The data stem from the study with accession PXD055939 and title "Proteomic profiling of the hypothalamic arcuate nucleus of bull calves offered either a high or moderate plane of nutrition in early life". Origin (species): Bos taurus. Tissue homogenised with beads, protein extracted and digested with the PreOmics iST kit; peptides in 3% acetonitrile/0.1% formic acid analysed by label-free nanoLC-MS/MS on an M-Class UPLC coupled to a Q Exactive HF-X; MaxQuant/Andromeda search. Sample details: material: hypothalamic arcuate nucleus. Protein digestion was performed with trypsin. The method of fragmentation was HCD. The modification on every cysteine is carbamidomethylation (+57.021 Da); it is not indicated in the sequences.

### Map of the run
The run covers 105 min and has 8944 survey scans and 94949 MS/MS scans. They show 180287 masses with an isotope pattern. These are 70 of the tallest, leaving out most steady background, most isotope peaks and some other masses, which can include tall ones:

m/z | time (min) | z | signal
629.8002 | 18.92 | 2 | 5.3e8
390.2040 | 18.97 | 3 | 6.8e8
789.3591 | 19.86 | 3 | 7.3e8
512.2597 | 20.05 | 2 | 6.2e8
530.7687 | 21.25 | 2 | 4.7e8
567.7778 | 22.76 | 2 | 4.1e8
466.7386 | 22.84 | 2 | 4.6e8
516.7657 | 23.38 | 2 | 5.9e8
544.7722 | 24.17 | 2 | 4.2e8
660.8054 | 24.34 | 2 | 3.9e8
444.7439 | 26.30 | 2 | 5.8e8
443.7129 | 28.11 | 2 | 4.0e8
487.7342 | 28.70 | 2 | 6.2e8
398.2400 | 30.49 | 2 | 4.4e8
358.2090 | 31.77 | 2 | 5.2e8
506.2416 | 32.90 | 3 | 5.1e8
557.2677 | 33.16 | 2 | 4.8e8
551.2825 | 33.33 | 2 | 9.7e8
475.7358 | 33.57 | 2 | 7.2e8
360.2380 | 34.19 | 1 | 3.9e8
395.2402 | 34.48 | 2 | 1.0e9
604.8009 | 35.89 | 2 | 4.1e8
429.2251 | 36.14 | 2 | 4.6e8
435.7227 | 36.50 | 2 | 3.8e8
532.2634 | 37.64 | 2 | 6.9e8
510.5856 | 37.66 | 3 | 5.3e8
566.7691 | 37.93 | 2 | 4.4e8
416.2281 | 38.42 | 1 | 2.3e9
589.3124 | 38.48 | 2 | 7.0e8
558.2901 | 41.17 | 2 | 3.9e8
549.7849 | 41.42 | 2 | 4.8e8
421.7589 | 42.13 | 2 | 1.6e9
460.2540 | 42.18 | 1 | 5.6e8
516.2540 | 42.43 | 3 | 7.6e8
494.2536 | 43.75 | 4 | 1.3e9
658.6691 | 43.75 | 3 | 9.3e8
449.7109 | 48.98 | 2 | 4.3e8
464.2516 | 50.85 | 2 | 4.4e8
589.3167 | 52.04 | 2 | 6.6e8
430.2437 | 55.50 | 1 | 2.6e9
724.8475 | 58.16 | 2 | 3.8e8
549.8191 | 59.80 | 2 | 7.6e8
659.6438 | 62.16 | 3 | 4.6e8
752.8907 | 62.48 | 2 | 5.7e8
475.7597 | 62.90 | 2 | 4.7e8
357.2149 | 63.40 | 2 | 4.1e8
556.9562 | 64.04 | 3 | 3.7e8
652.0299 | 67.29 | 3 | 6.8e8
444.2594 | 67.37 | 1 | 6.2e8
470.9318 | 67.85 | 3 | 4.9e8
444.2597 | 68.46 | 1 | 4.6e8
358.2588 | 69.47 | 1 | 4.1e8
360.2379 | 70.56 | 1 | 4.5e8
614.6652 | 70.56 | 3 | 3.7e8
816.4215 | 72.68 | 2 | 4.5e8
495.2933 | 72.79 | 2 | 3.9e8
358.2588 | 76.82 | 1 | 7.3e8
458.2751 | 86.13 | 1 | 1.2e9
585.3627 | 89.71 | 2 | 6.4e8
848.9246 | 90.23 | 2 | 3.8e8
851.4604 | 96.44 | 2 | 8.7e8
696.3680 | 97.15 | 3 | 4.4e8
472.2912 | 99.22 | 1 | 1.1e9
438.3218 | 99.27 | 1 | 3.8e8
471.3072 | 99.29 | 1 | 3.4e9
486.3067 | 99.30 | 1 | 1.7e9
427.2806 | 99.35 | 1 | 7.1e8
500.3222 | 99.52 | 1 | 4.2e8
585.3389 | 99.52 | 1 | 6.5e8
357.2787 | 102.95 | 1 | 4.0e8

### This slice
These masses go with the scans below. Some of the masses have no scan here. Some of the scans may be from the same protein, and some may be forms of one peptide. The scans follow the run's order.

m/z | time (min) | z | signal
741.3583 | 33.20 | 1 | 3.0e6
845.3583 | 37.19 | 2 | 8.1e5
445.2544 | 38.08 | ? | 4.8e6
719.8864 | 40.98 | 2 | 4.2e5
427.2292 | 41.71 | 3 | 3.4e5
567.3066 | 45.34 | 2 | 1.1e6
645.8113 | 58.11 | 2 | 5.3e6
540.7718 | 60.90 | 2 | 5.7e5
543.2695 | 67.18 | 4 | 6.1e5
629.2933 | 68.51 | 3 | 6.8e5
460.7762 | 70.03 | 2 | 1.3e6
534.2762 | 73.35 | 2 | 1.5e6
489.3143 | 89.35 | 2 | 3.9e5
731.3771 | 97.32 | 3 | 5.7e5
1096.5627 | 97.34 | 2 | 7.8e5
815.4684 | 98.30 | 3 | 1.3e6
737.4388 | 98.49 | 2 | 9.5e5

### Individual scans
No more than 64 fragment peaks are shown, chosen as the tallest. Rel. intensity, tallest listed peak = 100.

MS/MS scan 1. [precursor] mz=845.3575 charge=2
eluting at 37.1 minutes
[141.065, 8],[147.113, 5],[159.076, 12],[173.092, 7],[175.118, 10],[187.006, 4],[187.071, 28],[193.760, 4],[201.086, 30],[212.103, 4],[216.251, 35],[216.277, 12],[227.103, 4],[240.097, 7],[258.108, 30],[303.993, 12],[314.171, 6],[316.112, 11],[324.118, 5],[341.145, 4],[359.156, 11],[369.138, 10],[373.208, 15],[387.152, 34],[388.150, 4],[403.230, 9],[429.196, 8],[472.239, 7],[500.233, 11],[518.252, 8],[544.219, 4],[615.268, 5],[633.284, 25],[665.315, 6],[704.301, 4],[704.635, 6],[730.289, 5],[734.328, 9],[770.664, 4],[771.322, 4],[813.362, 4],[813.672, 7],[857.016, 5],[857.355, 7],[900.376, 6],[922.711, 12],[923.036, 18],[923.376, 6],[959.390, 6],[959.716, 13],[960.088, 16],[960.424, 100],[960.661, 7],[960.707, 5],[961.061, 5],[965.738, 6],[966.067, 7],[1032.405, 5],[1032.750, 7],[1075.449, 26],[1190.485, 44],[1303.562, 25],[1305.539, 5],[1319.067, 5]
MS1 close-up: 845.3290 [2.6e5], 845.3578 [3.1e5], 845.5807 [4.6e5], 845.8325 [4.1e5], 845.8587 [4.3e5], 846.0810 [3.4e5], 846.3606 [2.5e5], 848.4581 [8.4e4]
Leading candidate: ADAELDDPESEDVER
Match confidence: confident
From: Calcium voltage-gated channel auxiliary subunit alpha2delta 2 (CACNA2D2, F1MX37)
Fragment annotation:
[141.065, 8] n/a,[147.113, 5] n/a,[159.076, 12] a2,[173.092, 7] internal-AE-CO,[175.118, 10] y1,[187.006, 4] n/a,[187.071, 28] b2,[193.760, 4] n/a,[201.086, 30] internal-AE,[212.103, 4] n/a,[216.251, 35] n/a,[216.277, 12] n/a,[227.103, 4] internal-PE,[240.097, 7] b3-H2O,[258.108, 30] b3,[303.993, 12] n/a,[314.171, 6] internal-AEL,[316.112, 11] internal-DAE,[324.118, 5] n/a,[341.145, 4] n/a,[359.156, 11] a4,[369.138, 10] b4-H2O,[373.208, 15] n/a,[387.152, 34] b4,[388.150, 4] n/a,[403.230, 9] y3,[429.196, 8] internal-DAEL,[472.239, 7] a5,[500.233, 11] b5,[518.252, 8] y4,[544.219, 4] n/a,[615.268, 5] b6,[633.284, 25] n/a,[665.315, 6] n/a,[704.301, 4] n/a,[704.635, 6] n/a,[730.289, 5] b7,[734.328, 9] y6,[770.664, 4] n/a,[771.322, 4] n/a,[813.362, 4] n/a,[813.672, 7] n/a,[857.016, 5] n/a,[857.355, 7] n/a,[900.376, 6] n/a,[922.711, 12] n/a,[923.036, 18] n/a,[923.376, 6] n/a,[959.390, 6] n/a,[959.716, 13] n/a,[960.088, 16] n/a,[960.424, 100] y8,[960.661, 7] n/a,[960.707, 5] n/a,[961.061, 5] n/a,[965.738, 6] n/a,[966.067, 7] n/a,[1032.405, 5] n/a,[1032.750, 7] n/a,[1075.449, 26] y9,[1190.485, 44] y10,[1303.562, 25] y11,[1305.539, 5] n/a,[1319.067, 5] n/a

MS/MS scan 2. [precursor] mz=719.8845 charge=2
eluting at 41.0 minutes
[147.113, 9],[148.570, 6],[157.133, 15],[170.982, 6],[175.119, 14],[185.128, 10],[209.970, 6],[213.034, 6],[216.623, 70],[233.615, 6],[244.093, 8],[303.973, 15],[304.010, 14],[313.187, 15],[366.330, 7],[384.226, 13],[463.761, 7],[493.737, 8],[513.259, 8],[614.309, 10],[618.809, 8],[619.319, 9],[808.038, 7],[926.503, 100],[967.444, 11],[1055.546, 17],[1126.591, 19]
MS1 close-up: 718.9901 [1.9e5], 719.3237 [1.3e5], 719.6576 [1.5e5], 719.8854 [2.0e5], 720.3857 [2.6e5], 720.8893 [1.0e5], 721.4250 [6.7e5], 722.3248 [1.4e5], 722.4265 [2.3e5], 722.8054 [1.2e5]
Leading candidate: ALQAEPVQEQGLR
Match confidence: fairly confident
From: Alanine--tRNA ligase (AARS2, A0AAA9SW81)
Fragment annotation:
[147.113, 9] n/a,[148.570, 6] n/a,[157.133, 15] a2,[170.982, 6] n/a,[175.119, 14] y1,[185.128, 10] b2,[209.970, 6] n/a,[213.034, 6] n/a,[216.623, 70] n/a,[233.615, 6] n/a,[244.093, 8] n/a,[303.973, 15] n/a,[304.010, 14] n/a,[313.187, 15] b3,[366.330, 7] n/a,[384.226, 13] b4,[463.761, 7] y8²⁺,[493.737, 8] n/a,[513.259, 8] b5,[614.309, 10] n/a,[618.809, 8] y11-H2O²⁺,[619.319, 9] y11-NH3²⁺,[808.038, 7] n/a,[926.503, 100] y8,[967.444, 11] n/a,[1055.546, 17] y9,[1126.591, 19] y10

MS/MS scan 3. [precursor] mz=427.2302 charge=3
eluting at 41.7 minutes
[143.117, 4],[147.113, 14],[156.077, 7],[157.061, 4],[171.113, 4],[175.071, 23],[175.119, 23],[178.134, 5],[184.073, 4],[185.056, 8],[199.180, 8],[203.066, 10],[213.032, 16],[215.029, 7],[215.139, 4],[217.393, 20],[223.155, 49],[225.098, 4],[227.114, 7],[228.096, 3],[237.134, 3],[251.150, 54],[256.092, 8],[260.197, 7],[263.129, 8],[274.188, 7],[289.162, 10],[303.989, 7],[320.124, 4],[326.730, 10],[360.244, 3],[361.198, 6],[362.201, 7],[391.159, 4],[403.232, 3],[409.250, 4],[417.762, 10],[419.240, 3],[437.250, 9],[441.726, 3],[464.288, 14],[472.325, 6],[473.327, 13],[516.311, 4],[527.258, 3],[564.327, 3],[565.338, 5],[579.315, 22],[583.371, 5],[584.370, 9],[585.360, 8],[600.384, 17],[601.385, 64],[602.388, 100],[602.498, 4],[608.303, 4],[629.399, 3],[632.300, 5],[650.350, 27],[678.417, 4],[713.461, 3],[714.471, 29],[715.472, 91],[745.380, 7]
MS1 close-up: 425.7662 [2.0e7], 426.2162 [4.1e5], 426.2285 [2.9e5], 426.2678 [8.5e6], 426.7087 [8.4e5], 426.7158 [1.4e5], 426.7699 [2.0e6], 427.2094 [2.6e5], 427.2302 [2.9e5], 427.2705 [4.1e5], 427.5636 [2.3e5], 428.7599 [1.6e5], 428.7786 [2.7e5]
Leading candidate: IINGHIDLDNR
Match confidence: fairly confident
From: E3 UFM1-protein ligase 1 (UFL1, A1A4I9)
Fragment annotation:
[143.117, 4] n/a,[147.113, 14] n/a,[156.077, 7] n/a,[157.061, 4] n/a,[171.113, 4] n/a,[175.071, 23] n/a,[175.119, 23] y1,[178.134, 5] n/a,[184.073, 4] n/a,[185.056, 8] n/a,[199.180, 8] a2,[203.066, 10] n/a,[213.032, 16] n/a,[215.029, 7] n/a,[215.139, 4] n/a,[217.393, 20] n/a,[223.155, 49] n/a,[225.098, 4] n/a,[227.114, 7] n/a,[228.096, 3] n/a,[237.134, 3] n/a,[251.150, 54] n/a,[256.092, 8] n/a,[260.197, 7] n/a,[263.129, 8] n/a,[274.188, 7] n/a,[289.162, 10] y2,[303.989, 7] n/a,[320.124, 4] n/a,[326.730, 10] n/a,[360.244, 3] n/a,[361.198, 6] n/a,[362.201, 7] n/a,[391.159, 4] n/a,[403.232, 3] n/a,[409.250, 4] n/a,[417.762, 10] n/a,[419.240, 3] n/a,[437.250, 9] n/a,[441.726, 3] y7²⁺,[464.288, 14] n/a,[472.325, 6] n/a,[473.327, 13] n/a,[516.311, 4] n/a,[527.258, 3] y9²⁺,[564.327, 3] n/a,[565.338, 5] n/a,[579.315, 22] n/a,[583.371, 5] n/a,[584.370, 9] n/a,[585.360, 8] n/a,[600.384, 17] n/a,[601.385, 64] n/a,[602.388, 100] n/a,[602.498, 4] n/a,[608.303, 4] n/a,[629.399, 3] n/a,[632.300, 5] y5,[650.350, 27] n/a,[678.417, 4] n/a,[713.461, 3] n/a,[714.471, 29] n/a,[715.472, 91] n/a,[745.380, 7] y6

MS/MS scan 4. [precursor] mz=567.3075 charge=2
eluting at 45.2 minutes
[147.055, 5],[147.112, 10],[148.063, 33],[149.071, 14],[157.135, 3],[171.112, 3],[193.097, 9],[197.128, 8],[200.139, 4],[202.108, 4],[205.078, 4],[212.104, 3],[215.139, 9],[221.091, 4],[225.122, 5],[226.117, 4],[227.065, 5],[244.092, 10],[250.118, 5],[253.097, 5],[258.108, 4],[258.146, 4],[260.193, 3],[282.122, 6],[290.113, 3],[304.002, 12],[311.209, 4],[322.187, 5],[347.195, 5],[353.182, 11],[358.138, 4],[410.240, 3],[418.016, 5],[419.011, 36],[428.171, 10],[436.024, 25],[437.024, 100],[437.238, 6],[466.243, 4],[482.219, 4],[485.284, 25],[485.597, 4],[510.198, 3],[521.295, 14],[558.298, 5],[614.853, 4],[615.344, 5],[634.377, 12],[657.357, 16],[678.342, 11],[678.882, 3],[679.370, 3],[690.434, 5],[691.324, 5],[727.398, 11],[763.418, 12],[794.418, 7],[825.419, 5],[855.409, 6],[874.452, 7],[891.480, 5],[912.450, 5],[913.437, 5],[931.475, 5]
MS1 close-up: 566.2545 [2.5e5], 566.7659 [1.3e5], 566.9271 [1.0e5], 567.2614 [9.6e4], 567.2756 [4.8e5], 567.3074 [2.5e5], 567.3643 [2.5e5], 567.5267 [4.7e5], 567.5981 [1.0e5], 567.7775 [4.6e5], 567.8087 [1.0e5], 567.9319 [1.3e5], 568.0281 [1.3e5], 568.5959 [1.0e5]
Leading candidate: ELQELSSSIK
Match confidence: confident
From: E3 UFM1-protein ligase 1 (UFL1, A1A4I9)
Fragment annotation:
[147.055, 5] n/a,[147.112, 10] y1,[148.063, 33] n/a,[149.071, 14] n/a,[157.135, 3] n/a,[171.112, 3] n/a,[193.097, 9] n/a,[197.128, 8] n/a,[200.139, 4] n/a,[202.108, 4] n/a,[205.078, 4] n/a,[212.104, 3] n/a,[215.139, 9] a2,[221.091, 4] n/a,[225.122, 5] b2-H2O,[226.117, 4] n/a,[227.065, 5] n/a,[244.092, 10] n/a,[250.118, 5] n/a,[253.097, 5] n/a,[258.108, 4] n/a,[258.146, 4] n/a,[260.193, 3] y2,[282.122, 6] n/a,[290.113, 3] n/a,[304.002, 12] n/a,[311.209, 4] n/a,[322.187, 5] n/a,[347.195, 5] n/a,[353.182, 11] b3-H2O,[358.138, 4] n/a,[410.240, 3] n/a,[418.016, 5] n/a,[419.011, 36] n/a,[428.171, 10] n/a,[436.024, 25] n/a,[437.024, 100] n/a,[437.238, 6] y8-H2O²⁺,[466.243, 4] n/a,[482.219, 4] b4-H2O,[485.284, 25] n/a,[485.597, 4] n/a,[510.198, 3] n/a,[521.295, 14] y5,[558.298, 5] prec-H2O²⁺,[614.853, 4] n/a,[615.344, 5] n/a,[634.377, 12] y6,[657.357, 16] n/a,[678.342, 11] n/a,[678.882, 3] n/a,[679.370, 3] n/a,[690.434, 5] n/a,[691.324, 5] n/a,[727.398, 11] n/a,[763.418, 12] y7,[794.418, 7] n/a,[825.419, 5] n/a,[855.409, 6] n/a,[874.452, 7] y8-NH3,[891.480, 5] y8,[912.450, 5] n/a,[913.437, 5] n/a,[931.475, 5] n/a

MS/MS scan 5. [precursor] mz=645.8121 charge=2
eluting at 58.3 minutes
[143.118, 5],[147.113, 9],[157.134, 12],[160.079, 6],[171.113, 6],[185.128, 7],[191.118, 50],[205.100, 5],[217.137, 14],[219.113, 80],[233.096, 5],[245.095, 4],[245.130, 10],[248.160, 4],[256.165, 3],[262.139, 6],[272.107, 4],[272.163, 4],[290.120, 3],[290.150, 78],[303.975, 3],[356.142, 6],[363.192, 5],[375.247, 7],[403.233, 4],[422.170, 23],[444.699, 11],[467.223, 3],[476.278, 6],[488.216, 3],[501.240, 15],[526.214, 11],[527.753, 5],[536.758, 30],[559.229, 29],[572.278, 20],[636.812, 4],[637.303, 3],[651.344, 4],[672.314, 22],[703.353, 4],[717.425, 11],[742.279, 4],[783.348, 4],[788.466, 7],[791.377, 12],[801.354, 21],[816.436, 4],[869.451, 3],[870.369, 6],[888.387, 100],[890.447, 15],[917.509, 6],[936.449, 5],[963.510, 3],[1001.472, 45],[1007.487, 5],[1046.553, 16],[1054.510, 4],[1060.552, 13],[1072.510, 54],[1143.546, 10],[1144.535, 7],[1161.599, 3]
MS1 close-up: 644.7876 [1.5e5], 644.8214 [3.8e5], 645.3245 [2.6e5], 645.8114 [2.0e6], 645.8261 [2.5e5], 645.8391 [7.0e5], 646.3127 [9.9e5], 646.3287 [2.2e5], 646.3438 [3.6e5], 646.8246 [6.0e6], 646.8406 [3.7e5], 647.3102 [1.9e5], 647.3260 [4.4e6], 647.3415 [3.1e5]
Leading candidate: ASPTSDIESVER
Match confidence: leaning
From: DDB1- and CUL4-associated factor 5 (DCAF5, A0A3Q1MY43), if the peptide is right
Fragment annotation:
[143.118, 5] n/a,[147.113, 9] n/a,[157.134, 12] n/a,[160.079, 6] n/a,[171.113, 6] n/a,[185.128, 7] n/a,[191.118, 50] n/a,[205.100, 5] n/a,[217.137, 14] n/a,[219.113, 80] n/a,[233.096, 5] n/a,[245.095, 4] n/a,[245.130, 10] n/a,[248.160, 4] n/a,[256.165, 3] n/a,[262.139, 6] n/a,[272.107, 4] n/a,[272.163, 4] n/a,[290.120, 3] n/a,[290.150, 78] n/a,[303.975, 3] n/a,[356.142, 6] n/a,[363.192, 5] n/a,[375.247, 7] n/a,[403.233, 4] n/a,[422.170, 23] n/a,[444.699, 11] n/a,[467.223, 3] n/a,[476.278, 6] n/a,[488.216, 3] n/a,[501.240, 15] n/a,[526.214, 11] n/a,[527.753, 5] n/a,[536.758, 30] n/a,[559.229, 29] b6,[572.278, 20] n/a,[636.812, 4] n/a,[637.303, 3] n/a,[651.344, 4] n/a,[672.314, 22] b7,[703.353, 4] n/a,[717.425, 11] n/a,[742.279, 4] n/a,[783.348, 4] b8-H2O,[788.466, 7] n/a,[791.377, 12] n/a,[801.354, 21] b8,[816.436, 4] n/a,[869.451, 3] n/a,[870.369, 6] b9-H2O,[888.387, 100] b9,[890.447, 15] n/a,[917.509, 6] n/a,[936.449, 5] n/a,[963.510, 3] n/a,[1001.472, 45] n/a,[1007.487, 5] n/a,[1046.553, 16] n/a,[1054.510, 4] n/a,[1060.552, 13] n/a,[1072.510, 54] n/a,[1143.546, 10] n/a,[1144.535, 7] n/a,[1161.599, 3] n/a

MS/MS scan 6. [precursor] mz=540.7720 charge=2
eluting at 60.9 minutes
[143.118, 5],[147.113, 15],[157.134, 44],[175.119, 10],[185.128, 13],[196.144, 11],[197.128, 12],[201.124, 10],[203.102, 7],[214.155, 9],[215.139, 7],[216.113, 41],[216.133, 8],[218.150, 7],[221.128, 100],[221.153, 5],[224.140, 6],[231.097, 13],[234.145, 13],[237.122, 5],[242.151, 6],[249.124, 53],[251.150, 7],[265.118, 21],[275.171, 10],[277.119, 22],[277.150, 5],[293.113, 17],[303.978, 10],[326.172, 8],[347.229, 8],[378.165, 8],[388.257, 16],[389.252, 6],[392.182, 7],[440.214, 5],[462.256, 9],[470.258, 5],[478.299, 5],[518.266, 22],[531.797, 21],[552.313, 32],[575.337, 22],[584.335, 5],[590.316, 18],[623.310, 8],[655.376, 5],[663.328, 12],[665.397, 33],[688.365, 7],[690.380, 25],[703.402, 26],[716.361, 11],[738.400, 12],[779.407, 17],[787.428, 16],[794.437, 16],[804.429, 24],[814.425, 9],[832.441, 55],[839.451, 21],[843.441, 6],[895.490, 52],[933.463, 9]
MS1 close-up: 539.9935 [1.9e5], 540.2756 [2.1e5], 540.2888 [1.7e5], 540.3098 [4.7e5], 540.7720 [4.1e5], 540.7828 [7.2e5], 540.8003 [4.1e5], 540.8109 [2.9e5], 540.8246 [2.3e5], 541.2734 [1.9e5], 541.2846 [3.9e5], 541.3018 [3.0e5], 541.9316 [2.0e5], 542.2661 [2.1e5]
Leading candidate: FENPDLFAK
Match confidence: confident
From: Protein diaphanous homolog 2 (DIAPH2, A0A3Q1MNK0)
Fragment annotation:
[143.118, 5] n/a,[147.113, 15] y1,[157.134, 44] n/a,[175.119, 10] n/a,[185.128, 13] n/a,[196.144, 11] n/a,[197.128, 12] n/a,[201.124, 10] y2-NH3,[203.102, 7] n/a,[214.155, 9] n/a,[215.139, 7] n/a,[216.113, 41] n/a,[216.133, 8] n/a,[218.150, 7] y2,[221.128, 100] n/a,[221.153, 5] n/a,[224.140, 6] n/a,[231.097, 13] n/a,[234.145, 13] n/a,[237.122, 5] n/a,[242.151, 6] n/a,[249.124, 53] a2,[251.150, 7] n/a,[265.118, 21] n/a,[275.171, 10] n/a,[277.119, 22] b2,[277.150, 5] n/a,[293.113, 17] n/a,[303.978, 10] n/a,[326.172, 8] n/a,[347.229, 8] n/a,[378.165, 8] n/a,[388.257, 16] n/a,[389.252, 6] n/a,[392.182, 7] n/a,[440.214, 5] n/a,[462.256, 9] n/a,[470.258, 5] n/a,[478.299, 5] y4,[518.266, 22] n/a,[531.797, 21] n/a,[552.313, 32] n/a,[575.337, 22] n/a,[584.335, 5] n/a,[590.316, 18] n/a,[623.310, 8] n/a,[655.376, 5] n/a,[663.328, 12] n/a,[665.397, 33] n/a,[688.365, 7] n/a,[690.380, 25] y6,[703.402, 26] n/a,[716.361, 11] n/a,[738.400, 12] n/a,[779.407, 17] n/a,[787.428, 16] n/a,[794.437, 16] n/a,[804.429, 24] y7,[814.425, 9] n/a,[832.441, 55] n/a,[839.451, 21] n/a,[843.441, 6] n/a,[895.490, 52] n/a,[933.463, 9] y8
Likely interfering peptide: QLTYLDISK, 2+, precursor 540.80. Ions: 234.145 is y2; 242.151 is b2; 347.229 is y3; 462.256 is y4; 575.337 is y5; 738.400 is y6; 839.451 is y7

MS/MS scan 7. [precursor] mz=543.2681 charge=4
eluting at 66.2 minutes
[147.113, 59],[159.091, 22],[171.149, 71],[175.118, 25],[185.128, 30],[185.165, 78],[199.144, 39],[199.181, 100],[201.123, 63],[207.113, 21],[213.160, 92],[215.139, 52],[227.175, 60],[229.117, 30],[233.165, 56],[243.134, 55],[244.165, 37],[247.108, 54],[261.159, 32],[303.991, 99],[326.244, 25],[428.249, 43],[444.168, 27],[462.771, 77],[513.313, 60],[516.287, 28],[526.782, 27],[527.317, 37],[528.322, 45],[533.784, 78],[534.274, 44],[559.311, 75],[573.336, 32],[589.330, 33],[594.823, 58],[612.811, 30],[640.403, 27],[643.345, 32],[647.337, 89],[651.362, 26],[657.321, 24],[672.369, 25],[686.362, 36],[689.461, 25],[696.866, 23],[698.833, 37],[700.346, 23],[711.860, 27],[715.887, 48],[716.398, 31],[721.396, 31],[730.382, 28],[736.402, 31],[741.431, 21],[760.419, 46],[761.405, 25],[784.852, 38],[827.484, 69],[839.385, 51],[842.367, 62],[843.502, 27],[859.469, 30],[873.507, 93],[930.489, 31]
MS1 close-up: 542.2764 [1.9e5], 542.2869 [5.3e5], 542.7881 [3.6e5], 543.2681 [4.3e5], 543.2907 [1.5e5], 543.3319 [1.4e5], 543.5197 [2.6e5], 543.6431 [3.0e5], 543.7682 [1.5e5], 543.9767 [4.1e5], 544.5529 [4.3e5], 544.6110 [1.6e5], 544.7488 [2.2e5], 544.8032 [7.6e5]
Leading candidate: FLLLDGDGDGDGHREVEVAR
Match confidence: fairly confident
From: Zinc finger FYVE domain-containing protein 21 (ZFYVE21, Q05B78)
Fragment annotation:
[147.113, 59] n/a,[159.091, 22] n/a,[171.149, 71] n/a,[175.118, 25] y1,[185.128, 30] n/a,[185.165, 78] n/a,[199.144, 39] n/a,[199.181, 100] n/a,[201.123, 63] n/a,[207.113, 21] n/a,[213.160, 92] n/a,[215.139, 52] n/a,[227.175, 60] n/a,[229.117, 30] n/a,[233.165, 56] a2,[243.134, 55] n/a,[244.165, 37] n/a,[247.108, 54] n/a,[261.159, 32] b2,[303.991, 99] n/a,[326.244, 25] n/a,[428.249, 43] n/a,[444.168, 27] n/a,[462.771, 77] n/a,[513.313, 60] n/a,[516.287, 28] n/a,[526.782, 27] y9²⁺,[527.317, 37] n/a,[528.322, 45] n/a,[533.784, 78] n/a,[534.274, 44] n/a,[559.311, 75] n/a,[573.336, 32] y5,[589.330, 33] n/a,[594.823, 58] n/a,[612.811, 30] y11²⁺,[640.403, 27] n/a,[643.345, 32] n/a,[647.337, 89] n/a,[651.362, 26] n/a,[657.321, 24] n/a,[672.369, 25] n/a,[686.362, 36] n/a,[689.461, 25] n/a,[696.866, 23] n/a,[698.833, 37] y13²⁺,[700.346, 23] n/a,[711.860, 27] n/a,[715.887, 48] n/a,[716.398, 31] n/a,[721.396, 31] n/a,[730.382, 28] n/a,[736.402, 31] n/a,[741.431, 21] n/a,[760.419, 46] n/a,[761.405, 25] n/a,[784.852, 38] y15²⁺,[827.484, 69] n/a,[839.385, 51] n/a,[842.367, 62] y16²⁺,[843.502, 27] n/a,[859.469, 30] n/a,[873.507, 93] n/a,[930.489, 31] n/a

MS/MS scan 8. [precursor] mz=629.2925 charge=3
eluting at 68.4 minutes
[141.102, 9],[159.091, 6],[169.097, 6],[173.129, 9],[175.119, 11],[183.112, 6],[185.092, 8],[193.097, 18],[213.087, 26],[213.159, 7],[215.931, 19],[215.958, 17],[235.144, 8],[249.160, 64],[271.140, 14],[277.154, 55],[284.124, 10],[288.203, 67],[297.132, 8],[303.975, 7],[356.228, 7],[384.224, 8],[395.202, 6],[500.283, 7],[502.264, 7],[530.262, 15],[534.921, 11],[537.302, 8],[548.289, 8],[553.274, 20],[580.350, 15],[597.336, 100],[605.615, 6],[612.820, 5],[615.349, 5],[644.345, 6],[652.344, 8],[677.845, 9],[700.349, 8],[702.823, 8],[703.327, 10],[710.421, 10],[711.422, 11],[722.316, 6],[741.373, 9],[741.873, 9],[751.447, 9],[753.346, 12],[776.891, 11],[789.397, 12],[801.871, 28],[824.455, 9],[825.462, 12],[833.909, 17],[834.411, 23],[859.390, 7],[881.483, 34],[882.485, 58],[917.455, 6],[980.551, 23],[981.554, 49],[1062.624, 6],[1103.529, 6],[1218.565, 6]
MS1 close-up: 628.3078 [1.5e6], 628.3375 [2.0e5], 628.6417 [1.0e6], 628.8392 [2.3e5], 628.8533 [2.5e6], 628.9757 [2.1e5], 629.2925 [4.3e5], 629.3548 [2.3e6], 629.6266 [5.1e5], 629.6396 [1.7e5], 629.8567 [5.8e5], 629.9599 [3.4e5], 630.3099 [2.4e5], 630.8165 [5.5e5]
Leading candidate: APDPTWDWQHVGTGYR
Match confidence: confident
From: Nucleolar protein 3 (NOL3, F1MVS4)
Fragment annotation:
[141.102, 9] a2,[159.091, 6] immonium W,[169.097, 6] b2,[173.129, 9] n/a,[175.119, 11] y1,[183.112, 6] n/a,[185.092, 8] n/a,[193.097, 18] n/a,[213.087, 26] n/a,[213.159, 7] n/a,[215.931, 19] n/a,[215.958, 17] n/a,[235.144, 8] n/a,[249.160, 64] n/a,[271.140, 14] n/a,[277.154, 55] n/a,[284.124, 10] b3,[288.203, 67] n/a,[297.132, 8] n/a,[303.975, 7] n/a,[356.228, 7] n/a,[384.224, 8] n/a,[395.202, 6] y3,[500.283, 7] n/a,[502.264, 7] n/a,[530.262, 15] n/a,[534.921, 11] y13³⁺,[537.302, 8] n/a,[548.289, 8] n/a,[553.274, 20] y5,[580.350, 15] n/a,[597.336, 100] n/a,[605.615, 6] y15³⁺,[612.820, 5] n/a,[615.349, 5] n/a,[644.345, 6] n/a,[652.344, 8] y6,[677.845, 9] n/a,[700.349, 8] n/a,[702.823, 8] y11²⁺,[703.327, 10] y11²⁺+i,[710.421, 10] n/a,[711.422, 11] n/a,[722.316, 6] n/a,[741.373, 9] n/a,[741.873, 9] n/a,[751.447, 9] n/a,[753.346, 12] y12²⁺,[776.891, 11] n/a,[789.397, 12] y7,[801.871, 28] y13²⁺,[824.455, 9] n/a,[825.462, 12] n/a,[833.909, 17] n/a,[834.411, 23] n/a,[859.390, 7] y14²⁺,[881.483, 34] n/a,[882.485, 58] n/a,[917.455, 6] y8,[980.551, 23] n/a,[981.554, 49] n/a,[1062.624, 6] n/a,[1103.529, 6] y9,[1218.565, 6] y10
Likely interfering peptide: IYVGNLPPDIR, 2+, precursor 628.85. Ions: 277.154 is b2; 288.203 is y2; 500.283 is y4; 597.336 is y5; 710.421 is y6; 824.455 is y7; 881.483 is y8; 980.551 is y9

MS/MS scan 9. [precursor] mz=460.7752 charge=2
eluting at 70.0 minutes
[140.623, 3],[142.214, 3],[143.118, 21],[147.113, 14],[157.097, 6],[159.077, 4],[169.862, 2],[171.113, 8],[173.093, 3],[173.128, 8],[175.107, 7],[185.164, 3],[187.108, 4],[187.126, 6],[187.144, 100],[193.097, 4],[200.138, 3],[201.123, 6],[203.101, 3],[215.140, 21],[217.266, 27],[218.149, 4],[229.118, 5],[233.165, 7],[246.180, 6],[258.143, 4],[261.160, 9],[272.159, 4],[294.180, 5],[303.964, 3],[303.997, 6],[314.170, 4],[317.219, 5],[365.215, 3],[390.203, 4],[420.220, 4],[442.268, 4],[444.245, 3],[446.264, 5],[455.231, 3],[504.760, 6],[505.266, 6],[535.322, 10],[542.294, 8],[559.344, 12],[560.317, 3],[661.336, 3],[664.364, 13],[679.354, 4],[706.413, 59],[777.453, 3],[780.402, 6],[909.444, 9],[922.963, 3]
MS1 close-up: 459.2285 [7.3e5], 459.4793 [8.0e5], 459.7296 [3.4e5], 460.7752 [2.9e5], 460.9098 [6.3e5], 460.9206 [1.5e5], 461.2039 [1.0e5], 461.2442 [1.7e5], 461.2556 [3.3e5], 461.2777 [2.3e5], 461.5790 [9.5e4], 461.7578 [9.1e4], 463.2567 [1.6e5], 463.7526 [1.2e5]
Leading candidate: TLFLEAVK
Match confidence: confident
From: Protein diaphanous homolog 2 (DIAPH2, A0A3Q1MNK0)
Fragment annotation:
[140.623, 3] n/a,[142.214, 3] n/a,[143.118, 21] internal-AV-CO,[147.113, 14] y1,[157.097, 6] n/a,[159.077, 4] n/a,[169.862, 2] n/a,[171.113, 8] internal-AV,[173.093, 3] n/a,[173.128, 8] n/a,[175.107, 7] n/a,[185.164, 3] n/a,[187.108, 4] n/a,[187.126, 6] n/a,[187.144, 100] a2,[193.097, 4] n/a,[200.138, 3] n/a,[201.123, 6] n/a,[203.101, 3] n/a,[215.140, 21] b2,[217.266, 27] n/a,[218.149, 4] n/a,[229.118, 5] n/a,[233.165, 7] internal-LF-CO,[246.180, 6] y2,[258.143, 4] n/a,[261.160, 9] internal-LF,[272.159, 4] n/a,[294.180, 5] n/a,[303.964, 3] n/a,[303.997, 6] n/a,[314.170, 4] internal-LEA,[317.219, 5] y3,[365.215, 3] n/a,[390.203, 4] internal-FLE,[420.220, 4] n/a,[442.268, 4] n/a,[444.245, 3] n/a,[446.264, 5] y4,[455.231, 3] n/a,[504.760, 6] n/a,[505.266, 6] n/a,[535.322, 10] n/a,[542.294, 8] n/a,[559.344, 12] y5,[560.317, 3] n/a,[661.336, 3] n/a,[664.364, 13] n/a,[679.354, 4] n/a,[706.413, 59] y6,[777.453, 3] n/a,[780.402, 6] n/a,[909.444, 9] n/a,[922.963, 3] n/a
Likely interfering peptide: TTGIVETHFTFK, 3+, precursor 460.91. Ions: 203.101 is b2; 294.180 is y2; 542.294 is y4; 679.354 is y5; 780.402 is y6; 909.444 is y7

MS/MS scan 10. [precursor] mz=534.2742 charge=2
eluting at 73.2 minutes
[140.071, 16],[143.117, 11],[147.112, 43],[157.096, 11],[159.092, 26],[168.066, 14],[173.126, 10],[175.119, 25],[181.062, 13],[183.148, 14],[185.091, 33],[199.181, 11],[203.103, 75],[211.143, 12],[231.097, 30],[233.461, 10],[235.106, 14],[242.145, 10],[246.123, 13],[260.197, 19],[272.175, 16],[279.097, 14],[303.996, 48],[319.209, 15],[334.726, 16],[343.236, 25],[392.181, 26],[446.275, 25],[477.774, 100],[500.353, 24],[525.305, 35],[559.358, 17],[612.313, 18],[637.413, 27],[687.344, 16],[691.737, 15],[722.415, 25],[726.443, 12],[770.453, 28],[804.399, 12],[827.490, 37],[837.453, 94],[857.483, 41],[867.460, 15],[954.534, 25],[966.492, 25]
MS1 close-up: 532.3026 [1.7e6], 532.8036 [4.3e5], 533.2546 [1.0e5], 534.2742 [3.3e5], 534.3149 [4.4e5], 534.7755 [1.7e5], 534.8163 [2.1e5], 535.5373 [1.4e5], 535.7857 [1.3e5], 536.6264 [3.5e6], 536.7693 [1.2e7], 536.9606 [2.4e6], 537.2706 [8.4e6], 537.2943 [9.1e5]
Leading candidate: TEDYLWLK
Match confidence: confident
From: Nuclear pore complex protein Nup93 (NUP93, A5PJZ5)
Fragment annotation:
[140.071, 16] n/a,[143.117, 11] n/a,[147.112, 43] y1,[157.096, 11] n/a,[159.092, 26] immonium W,[168.066, 14] n/a,[173.126, 10] n/a,[175.119, 25] n/a,[181.062, 13] n/a,[183.148, 14] n/a,[185.091, 33] n/a,[199.181, 11] n/a,[203.103, 75] a2,[211.143, 12] n/a,[231.097, 30] b2,[233.461, 10] n/a,[235.106, 14] n/a,[242.145, 10] n/a,[246.123, 13] n/a,[260.197, 19] y2,[272.175, 16] n/a,[279.097, 14] n/a,[303.996, 48] n/a,[319.209, 15] n/a,[334.726, 16] n/a,[343.236, 25] n/a,[392.181, 26] internal-DYL,[446.275, 25] y3,[477.774, 100] n/a,[500.353, 24] n/a,[525.305, 35] n/a,[559.358, 17] y4,[612.313, 18] n/a,[637.413, 27] n/a,[687.344, 16] n/a,[691.737, 15] n/a,[722.415, 25] y5,[726.443, 12] n/a,[770.453, 28] n/a,[804.399, 12] n/a,[827.490, 37] n/a,[837.453, 94] y6,[857.483, 41] n/a,[867.460, 15] n/a,[954.534, 25] n/a,[966.492, 25] y7
Likely interfering peptide: IPSWQIPVK, 2+, precursor 534.32. Ions: 211.143 is b2; 343.236 is y3; 612.313 is b5; 770.453 is y6; 857.483 is y7; 954.534 is y8

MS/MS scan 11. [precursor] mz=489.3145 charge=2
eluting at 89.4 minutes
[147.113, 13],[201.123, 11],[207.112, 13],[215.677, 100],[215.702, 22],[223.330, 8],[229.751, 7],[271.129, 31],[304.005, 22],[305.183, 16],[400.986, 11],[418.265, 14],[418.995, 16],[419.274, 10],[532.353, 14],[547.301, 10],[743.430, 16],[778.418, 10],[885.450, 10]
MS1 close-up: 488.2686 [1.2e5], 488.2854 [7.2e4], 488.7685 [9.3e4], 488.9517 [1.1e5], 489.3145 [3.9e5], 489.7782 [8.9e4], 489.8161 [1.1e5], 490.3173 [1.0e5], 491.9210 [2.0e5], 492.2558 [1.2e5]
Leading candidate: no peptide assigned

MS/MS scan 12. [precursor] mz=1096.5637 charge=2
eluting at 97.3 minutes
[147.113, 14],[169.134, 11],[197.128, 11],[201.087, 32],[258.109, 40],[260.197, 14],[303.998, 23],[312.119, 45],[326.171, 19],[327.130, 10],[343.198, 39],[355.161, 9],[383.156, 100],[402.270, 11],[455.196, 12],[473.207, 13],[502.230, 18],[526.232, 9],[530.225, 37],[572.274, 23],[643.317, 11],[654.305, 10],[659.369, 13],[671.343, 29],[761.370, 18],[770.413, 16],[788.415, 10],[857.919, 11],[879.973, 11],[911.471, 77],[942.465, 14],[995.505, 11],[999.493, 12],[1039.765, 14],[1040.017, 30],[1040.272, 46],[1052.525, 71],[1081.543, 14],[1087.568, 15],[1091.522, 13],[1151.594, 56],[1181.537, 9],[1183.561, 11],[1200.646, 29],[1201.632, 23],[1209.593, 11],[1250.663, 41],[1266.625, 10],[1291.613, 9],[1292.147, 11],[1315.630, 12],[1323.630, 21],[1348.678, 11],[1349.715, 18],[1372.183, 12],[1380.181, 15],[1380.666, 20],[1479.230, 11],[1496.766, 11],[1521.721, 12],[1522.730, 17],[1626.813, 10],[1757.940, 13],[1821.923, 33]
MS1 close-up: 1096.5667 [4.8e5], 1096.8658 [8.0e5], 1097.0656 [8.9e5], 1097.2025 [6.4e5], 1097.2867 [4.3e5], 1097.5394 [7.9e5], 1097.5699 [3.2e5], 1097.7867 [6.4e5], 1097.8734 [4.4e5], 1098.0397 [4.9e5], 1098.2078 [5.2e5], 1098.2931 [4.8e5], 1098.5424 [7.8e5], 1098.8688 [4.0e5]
Leading candidate: AEGIPVEM[Oxidation]VVVGDDSAFTVLK
Match confidence: confident
From: Triokinase/FMN cyclase (TKFC, Q58DK4)
Fragment annotation:
[147.113, 14] y1,[169.134, 11] n/a,[197.128, 11] n/a,[201.087, 32] b2,[258.109, 40] b3,[260.197, 14] y2,[303.998, 23] n/a,[312.119, 45] n/a,[326.171, 19] internal-PVE,[327.130, 10] n/a,[343.198, 39] n/a,[355.161, 9] n/a,[383.156, 100] n/a,[402.270, 11] n/a,[455.196, 12] n/a,[473.207, 13] internal-PVEM[Oxidation],[502.230, 18] n/a,[526.232, 9] n/a,[530.225, 37] n/a,[572.274, 23] internal-PVEM[Oxidation]V,[643.317, 11] n/a,[654.305, 10] n/a,[659.369, 13] n/a,[671.343, 29] internal-PVEM[Oxidation]VV,[761.370, 18] n/a,[770.413, 16] n/a,[788.415, 10] n/a,[857.919, 11] n/a,[879.973, 11] n/a,[911.471, 77] y17²⁺,[942.465, 14] b9,[995.505, 11] y9,[999.493, 12] n/a,[1039.765, 14] n/a,[1040.017, 30] n/a,[1040.272, 46] n/a,[1052.525, 71] y10,[1081.543, 14] n/a,[1087.568, 15] n/a,[1091.522, 13] n/a,[1151.594, 56] y11,[1181.537, 9] n/a,[1183.561, 11] n/a,[1200.646, 29] n/a,[1201.632, 23] n/a,[1209.593, 11] n/a,[1250.663, 41] y12,[1266.625, 10] n/a,[1291.613, 9] n/a,[1292.147, 11] n/a,[1315.630, 12] n/a,[1323.630, 21] n/a,[1348.678, 11] n/a,[1349.715, 18] n/a,[1372.183, 12] n/a,[1380.181, 15] n/a,[1380.666, 20] n/a,[1479.230, 11] n/a,[1496.766, 11] y14,[1521.721, 12] n/a,[1522.730, 17] n/a,[1626.813, 10] n/a,[1757.940, 13] y17-CH4SO,[1821.923, 33] y17

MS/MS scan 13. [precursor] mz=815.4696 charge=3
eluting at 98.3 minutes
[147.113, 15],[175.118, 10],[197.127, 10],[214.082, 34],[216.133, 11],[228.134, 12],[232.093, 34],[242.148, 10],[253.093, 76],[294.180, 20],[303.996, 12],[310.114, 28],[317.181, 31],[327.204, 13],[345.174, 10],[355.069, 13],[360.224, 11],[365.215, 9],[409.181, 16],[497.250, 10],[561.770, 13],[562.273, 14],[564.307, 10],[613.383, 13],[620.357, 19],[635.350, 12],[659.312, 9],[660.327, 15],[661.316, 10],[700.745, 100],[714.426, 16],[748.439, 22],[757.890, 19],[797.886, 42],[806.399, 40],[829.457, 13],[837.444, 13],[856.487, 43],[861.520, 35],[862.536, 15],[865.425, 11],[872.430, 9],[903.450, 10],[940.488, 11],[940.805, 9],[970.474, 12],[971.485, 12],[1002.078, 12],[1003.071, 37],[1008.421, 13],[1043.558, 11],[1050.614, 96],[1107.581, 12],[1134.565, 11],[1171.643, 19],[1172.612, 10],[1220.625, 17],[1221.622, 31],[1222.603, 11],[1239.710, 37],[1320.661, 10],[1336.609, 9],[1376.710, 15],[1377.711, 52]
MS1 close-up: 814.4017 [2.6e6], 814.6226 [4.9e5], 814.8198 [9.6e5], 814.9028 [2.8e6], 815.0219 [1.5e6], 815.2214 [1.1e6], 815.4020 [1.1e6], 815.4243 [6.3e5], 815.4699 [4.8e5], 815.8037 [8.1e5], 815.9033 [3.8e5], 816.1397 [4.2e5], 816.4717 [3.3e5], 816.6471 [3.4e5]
Leading candidate: SSGLPPGAAAVALLPVTLDTPVNRK
Match confidence: fairly confident
From: Dihydropteridine reductase (QDPR, Q3T0Z7)
Fragment annotation:
[147.113, 15] y1,[175.118, 10] n/a,[197.127, 10] n/a,[214.082, 34] b3-H2O,[216.133, 11] n/a,[228.134, 12] n/a,[232.093, 34] b3,[242.148, 10] internal-AAV,[253.093, 76] n/a,[294.180, 20] n/a,[303.996, 12] n/a,[310.114, 28] n/a,[317.181, 31] a4,[327.204, 13] n/a,[345.174, 10] b4,[355.069, 13] n/a,[360.224, 11] n/a,[365.215, 9] n/a,[409.181, 16] n/a,[497.250, 10] n/a,[561.770, 13] n/a,[562.273, 14] n/a,[564.307, 10] n/a,[613.383, 13] y5,[620.357, 19] y11²⁺,[635.350, 12] n/a,[659.312, 9] n/a,[660.327, 15] n/a,[661.316, 10] n/a,[700.745, 100] n/a,[714.426, 16] y6,[748.439, 22] n/a,[757.890, 19] n/a,[797.886, 42] n/a,[806.399, 40] n/a,[829.457, 13] y7,[837.444, 13] n/a,[856.487, 43] n/a,[861.520, 35] n/a,[862.536, 15] n/a,[865.425, 11] n/a,[872.430, 9] n/a,[903.450, 10] n/a,[940.488, 11] n/a,[940.805, 9] n/a,[970.474, 12] n/a,[971.485, 12] n/a,[1002.078, 12] y20²⁺,[1003.071, 37] n/a,[1008.421, 13] n/a,[1043.558, 11] n/a,[1050.614, 96] y21²⁺,[1107.581, 12] n/a,[1134.565, 11] n/a,[1171.643, 19] n/a,[1172.612, 10] n/a,[1220.625, 17] n/a,[1221.622, 31] n/a,[1222.603, 11] n/a,[1239.710, 37] y11,[1320.661, 10] n/a,[1336.609, 9] n/a,[1376.710, 15] n/a,[1377.711, 52] n/a

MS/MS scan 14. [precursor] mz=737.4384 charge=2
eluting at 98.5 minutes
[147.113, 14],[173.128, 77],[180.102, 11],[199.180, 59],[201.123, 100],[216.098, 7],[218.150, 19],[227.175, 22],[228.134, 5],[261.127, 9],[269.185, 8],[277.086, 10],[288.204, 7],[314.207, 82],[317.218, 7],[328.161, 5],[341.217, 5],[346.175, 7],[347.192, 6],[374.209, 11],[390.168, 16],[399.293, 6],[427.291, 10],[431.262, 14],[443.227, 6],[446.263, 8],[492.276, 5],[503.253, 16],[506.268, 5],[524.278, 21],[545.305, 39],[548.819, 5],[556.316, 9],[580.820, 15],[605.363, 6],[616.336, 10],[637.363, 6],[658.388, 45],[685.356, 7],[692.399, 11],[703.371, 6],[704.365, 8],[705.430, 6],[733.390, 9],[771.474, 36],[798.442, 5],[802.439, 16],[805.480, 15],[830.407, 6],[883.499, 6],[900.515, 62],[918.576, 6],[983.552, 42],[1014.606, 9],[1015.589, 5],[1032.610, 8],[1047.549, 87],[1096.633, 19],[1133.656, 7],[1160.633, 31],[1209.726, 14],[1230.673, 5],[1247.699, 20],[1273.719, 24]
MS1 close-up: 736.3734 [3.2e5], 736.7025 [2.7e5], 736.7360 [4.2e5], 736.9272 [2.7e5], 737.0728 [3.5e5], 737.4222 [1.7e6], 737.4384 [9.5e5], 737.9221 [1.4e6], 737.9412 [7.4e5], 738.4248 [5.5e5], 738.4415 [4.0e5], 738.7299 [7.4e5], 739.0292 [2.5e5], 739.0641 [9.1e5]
Leading candidate: LINTNLLFVVAEK
Match confidence: confident
From: Calcium voltage-gated channel auxiliary subunit alpha2delta 2 (CACNA2D2, F1MX37)
Fragment annotation:
[147.113, 14] y1,[173.128, 77] n/a,[180.102, 11] n/a,[199.180, 59] a2,[201.123, 100] n/a,[216.098, 7] n/a,[218.150, 19] n/a,[227.175, 22] b2,[228.134, 5] n/a,[261.127, 9] n/a,[269.185, 8] n/a,[277.086, 10] n/a,[288.204, 7] n/a,[314.207, 82] n/a,[317.218, 7] n/a,[328.161, 5] n/a,[341.217, 5] b3,[346.175, 7] n/a,[347.192, 6] y3,[374.209, 11] n/a,[390.168, 16] n/a,[399.293, 6] n/a,[427.291, 10] n/a,[431.262, 14] n/a,[443.227, 6] n/a,[446.263, 8] y4,[492.276, 5] n/a,[503.253, 16] n/a,[506.268, 5] n/a,[524.278, 21] n/a,[545.305, 39] n/a,[548.819, 5] n/a,[556.316, 9] n/a,[580.820, 15] n/a,[605.363, 6] n/a,[616.336, 10] n/a,[637.363, 6] n/a,[658.388, 45] n/a,[685.356, 7] n/a,[692.399, 11] y6,[703.371, 6] n/a,[704.365, 8] n/a,[705.430, 6] n/a,[733.390, 9] n/a,[771.474, 36] n/a,[798.442, 5] n/a,[802.439, 16] n/a,[805.480, 15] y7,[830.407, 6] n/a,[883.499, 6] n/a,[900.515, 62] n/a,[918.576, 6] y8,[983.552, 42] n/a,[1014.606, 9] y9-H2O,[1015.589, 5] y9-NH3,[1032.610, 8] y9,[1047.549, 87] n/a,[1096.633, 19] n/a,[1133.656, 7] y10,[1160.633, 31] n/a,[1209.726, 14] n/a,[1230.673, 5] y11-NH3,[1247.699, 20] y11,[1273.719, 24] n/a

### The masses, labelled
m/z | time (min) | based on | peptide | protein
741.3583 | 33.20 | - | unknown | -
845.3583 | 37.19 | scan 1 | ADAELDDPESEDVER | CACNA2D2
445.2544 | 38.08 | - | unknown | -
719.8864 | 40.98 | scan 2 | ALQAEPVQEQGLR | AARS2
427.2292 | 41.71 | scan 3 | IINGHIDLDNR | UFL1
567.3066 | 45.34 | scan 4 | ELQELSSSIK | UFL1
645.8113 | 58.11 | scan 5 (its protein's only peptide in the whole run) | ASPTSDIESVER (uncertain) | DCAF5, if the peptide is right (rests on one peptide)
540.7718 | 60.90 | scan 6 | FENPDLFAK | DIAPH2
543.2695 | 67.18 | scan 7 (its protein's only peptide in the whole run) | FLLLDGDGDGDGHREVEVAR | ZFYVE21 (rests on one peptide)
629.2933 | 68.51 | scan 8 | APDPTWDWQHVGTGYR | NOL3
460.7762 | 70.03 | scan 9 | TLFLEAVK | DIAPH2
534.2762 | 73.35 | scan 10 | TEDYLWLK | NUP93
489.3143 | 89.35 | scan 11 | unknown | -
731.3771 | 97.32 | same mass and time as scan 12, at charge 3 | AEGIPVEM[Oxidation]VVVGDDSAFTVLK | TKFC
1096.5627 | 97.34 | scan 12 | AEGIPVEM[Oxidation]VVVGDDSAFTVLK | TKFC
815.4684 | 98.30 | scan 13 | SSGLPPGAAAVALLPVTLDTPVNRK | QDPR
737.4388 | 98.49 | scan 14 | LINTNLLFVVAEK | CACNA2D2

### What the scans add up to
- Scans 1 and 14: 2 peptides of Calcium voltage-gated channel auxiliary subunit alpha2delta 2 (CACNA2D2, F1MX37). These scans cover residues 169-183 and 1051-1063 of its 1156 residues.
- Scans 3 and 4: 2 peptides of E3 UFM1-protein ligase 1 (UFL1, A1A4I9). These scans cover residues 164-174 and 769-778 of its 792 residues.
- Scans 6 and 9: 2 peptides of Protein diaphanous homolog 2 (DIAPH2, A0A3Q1MNK0). These scans cover residues 654-662 and 989-996 of its 1116 residues.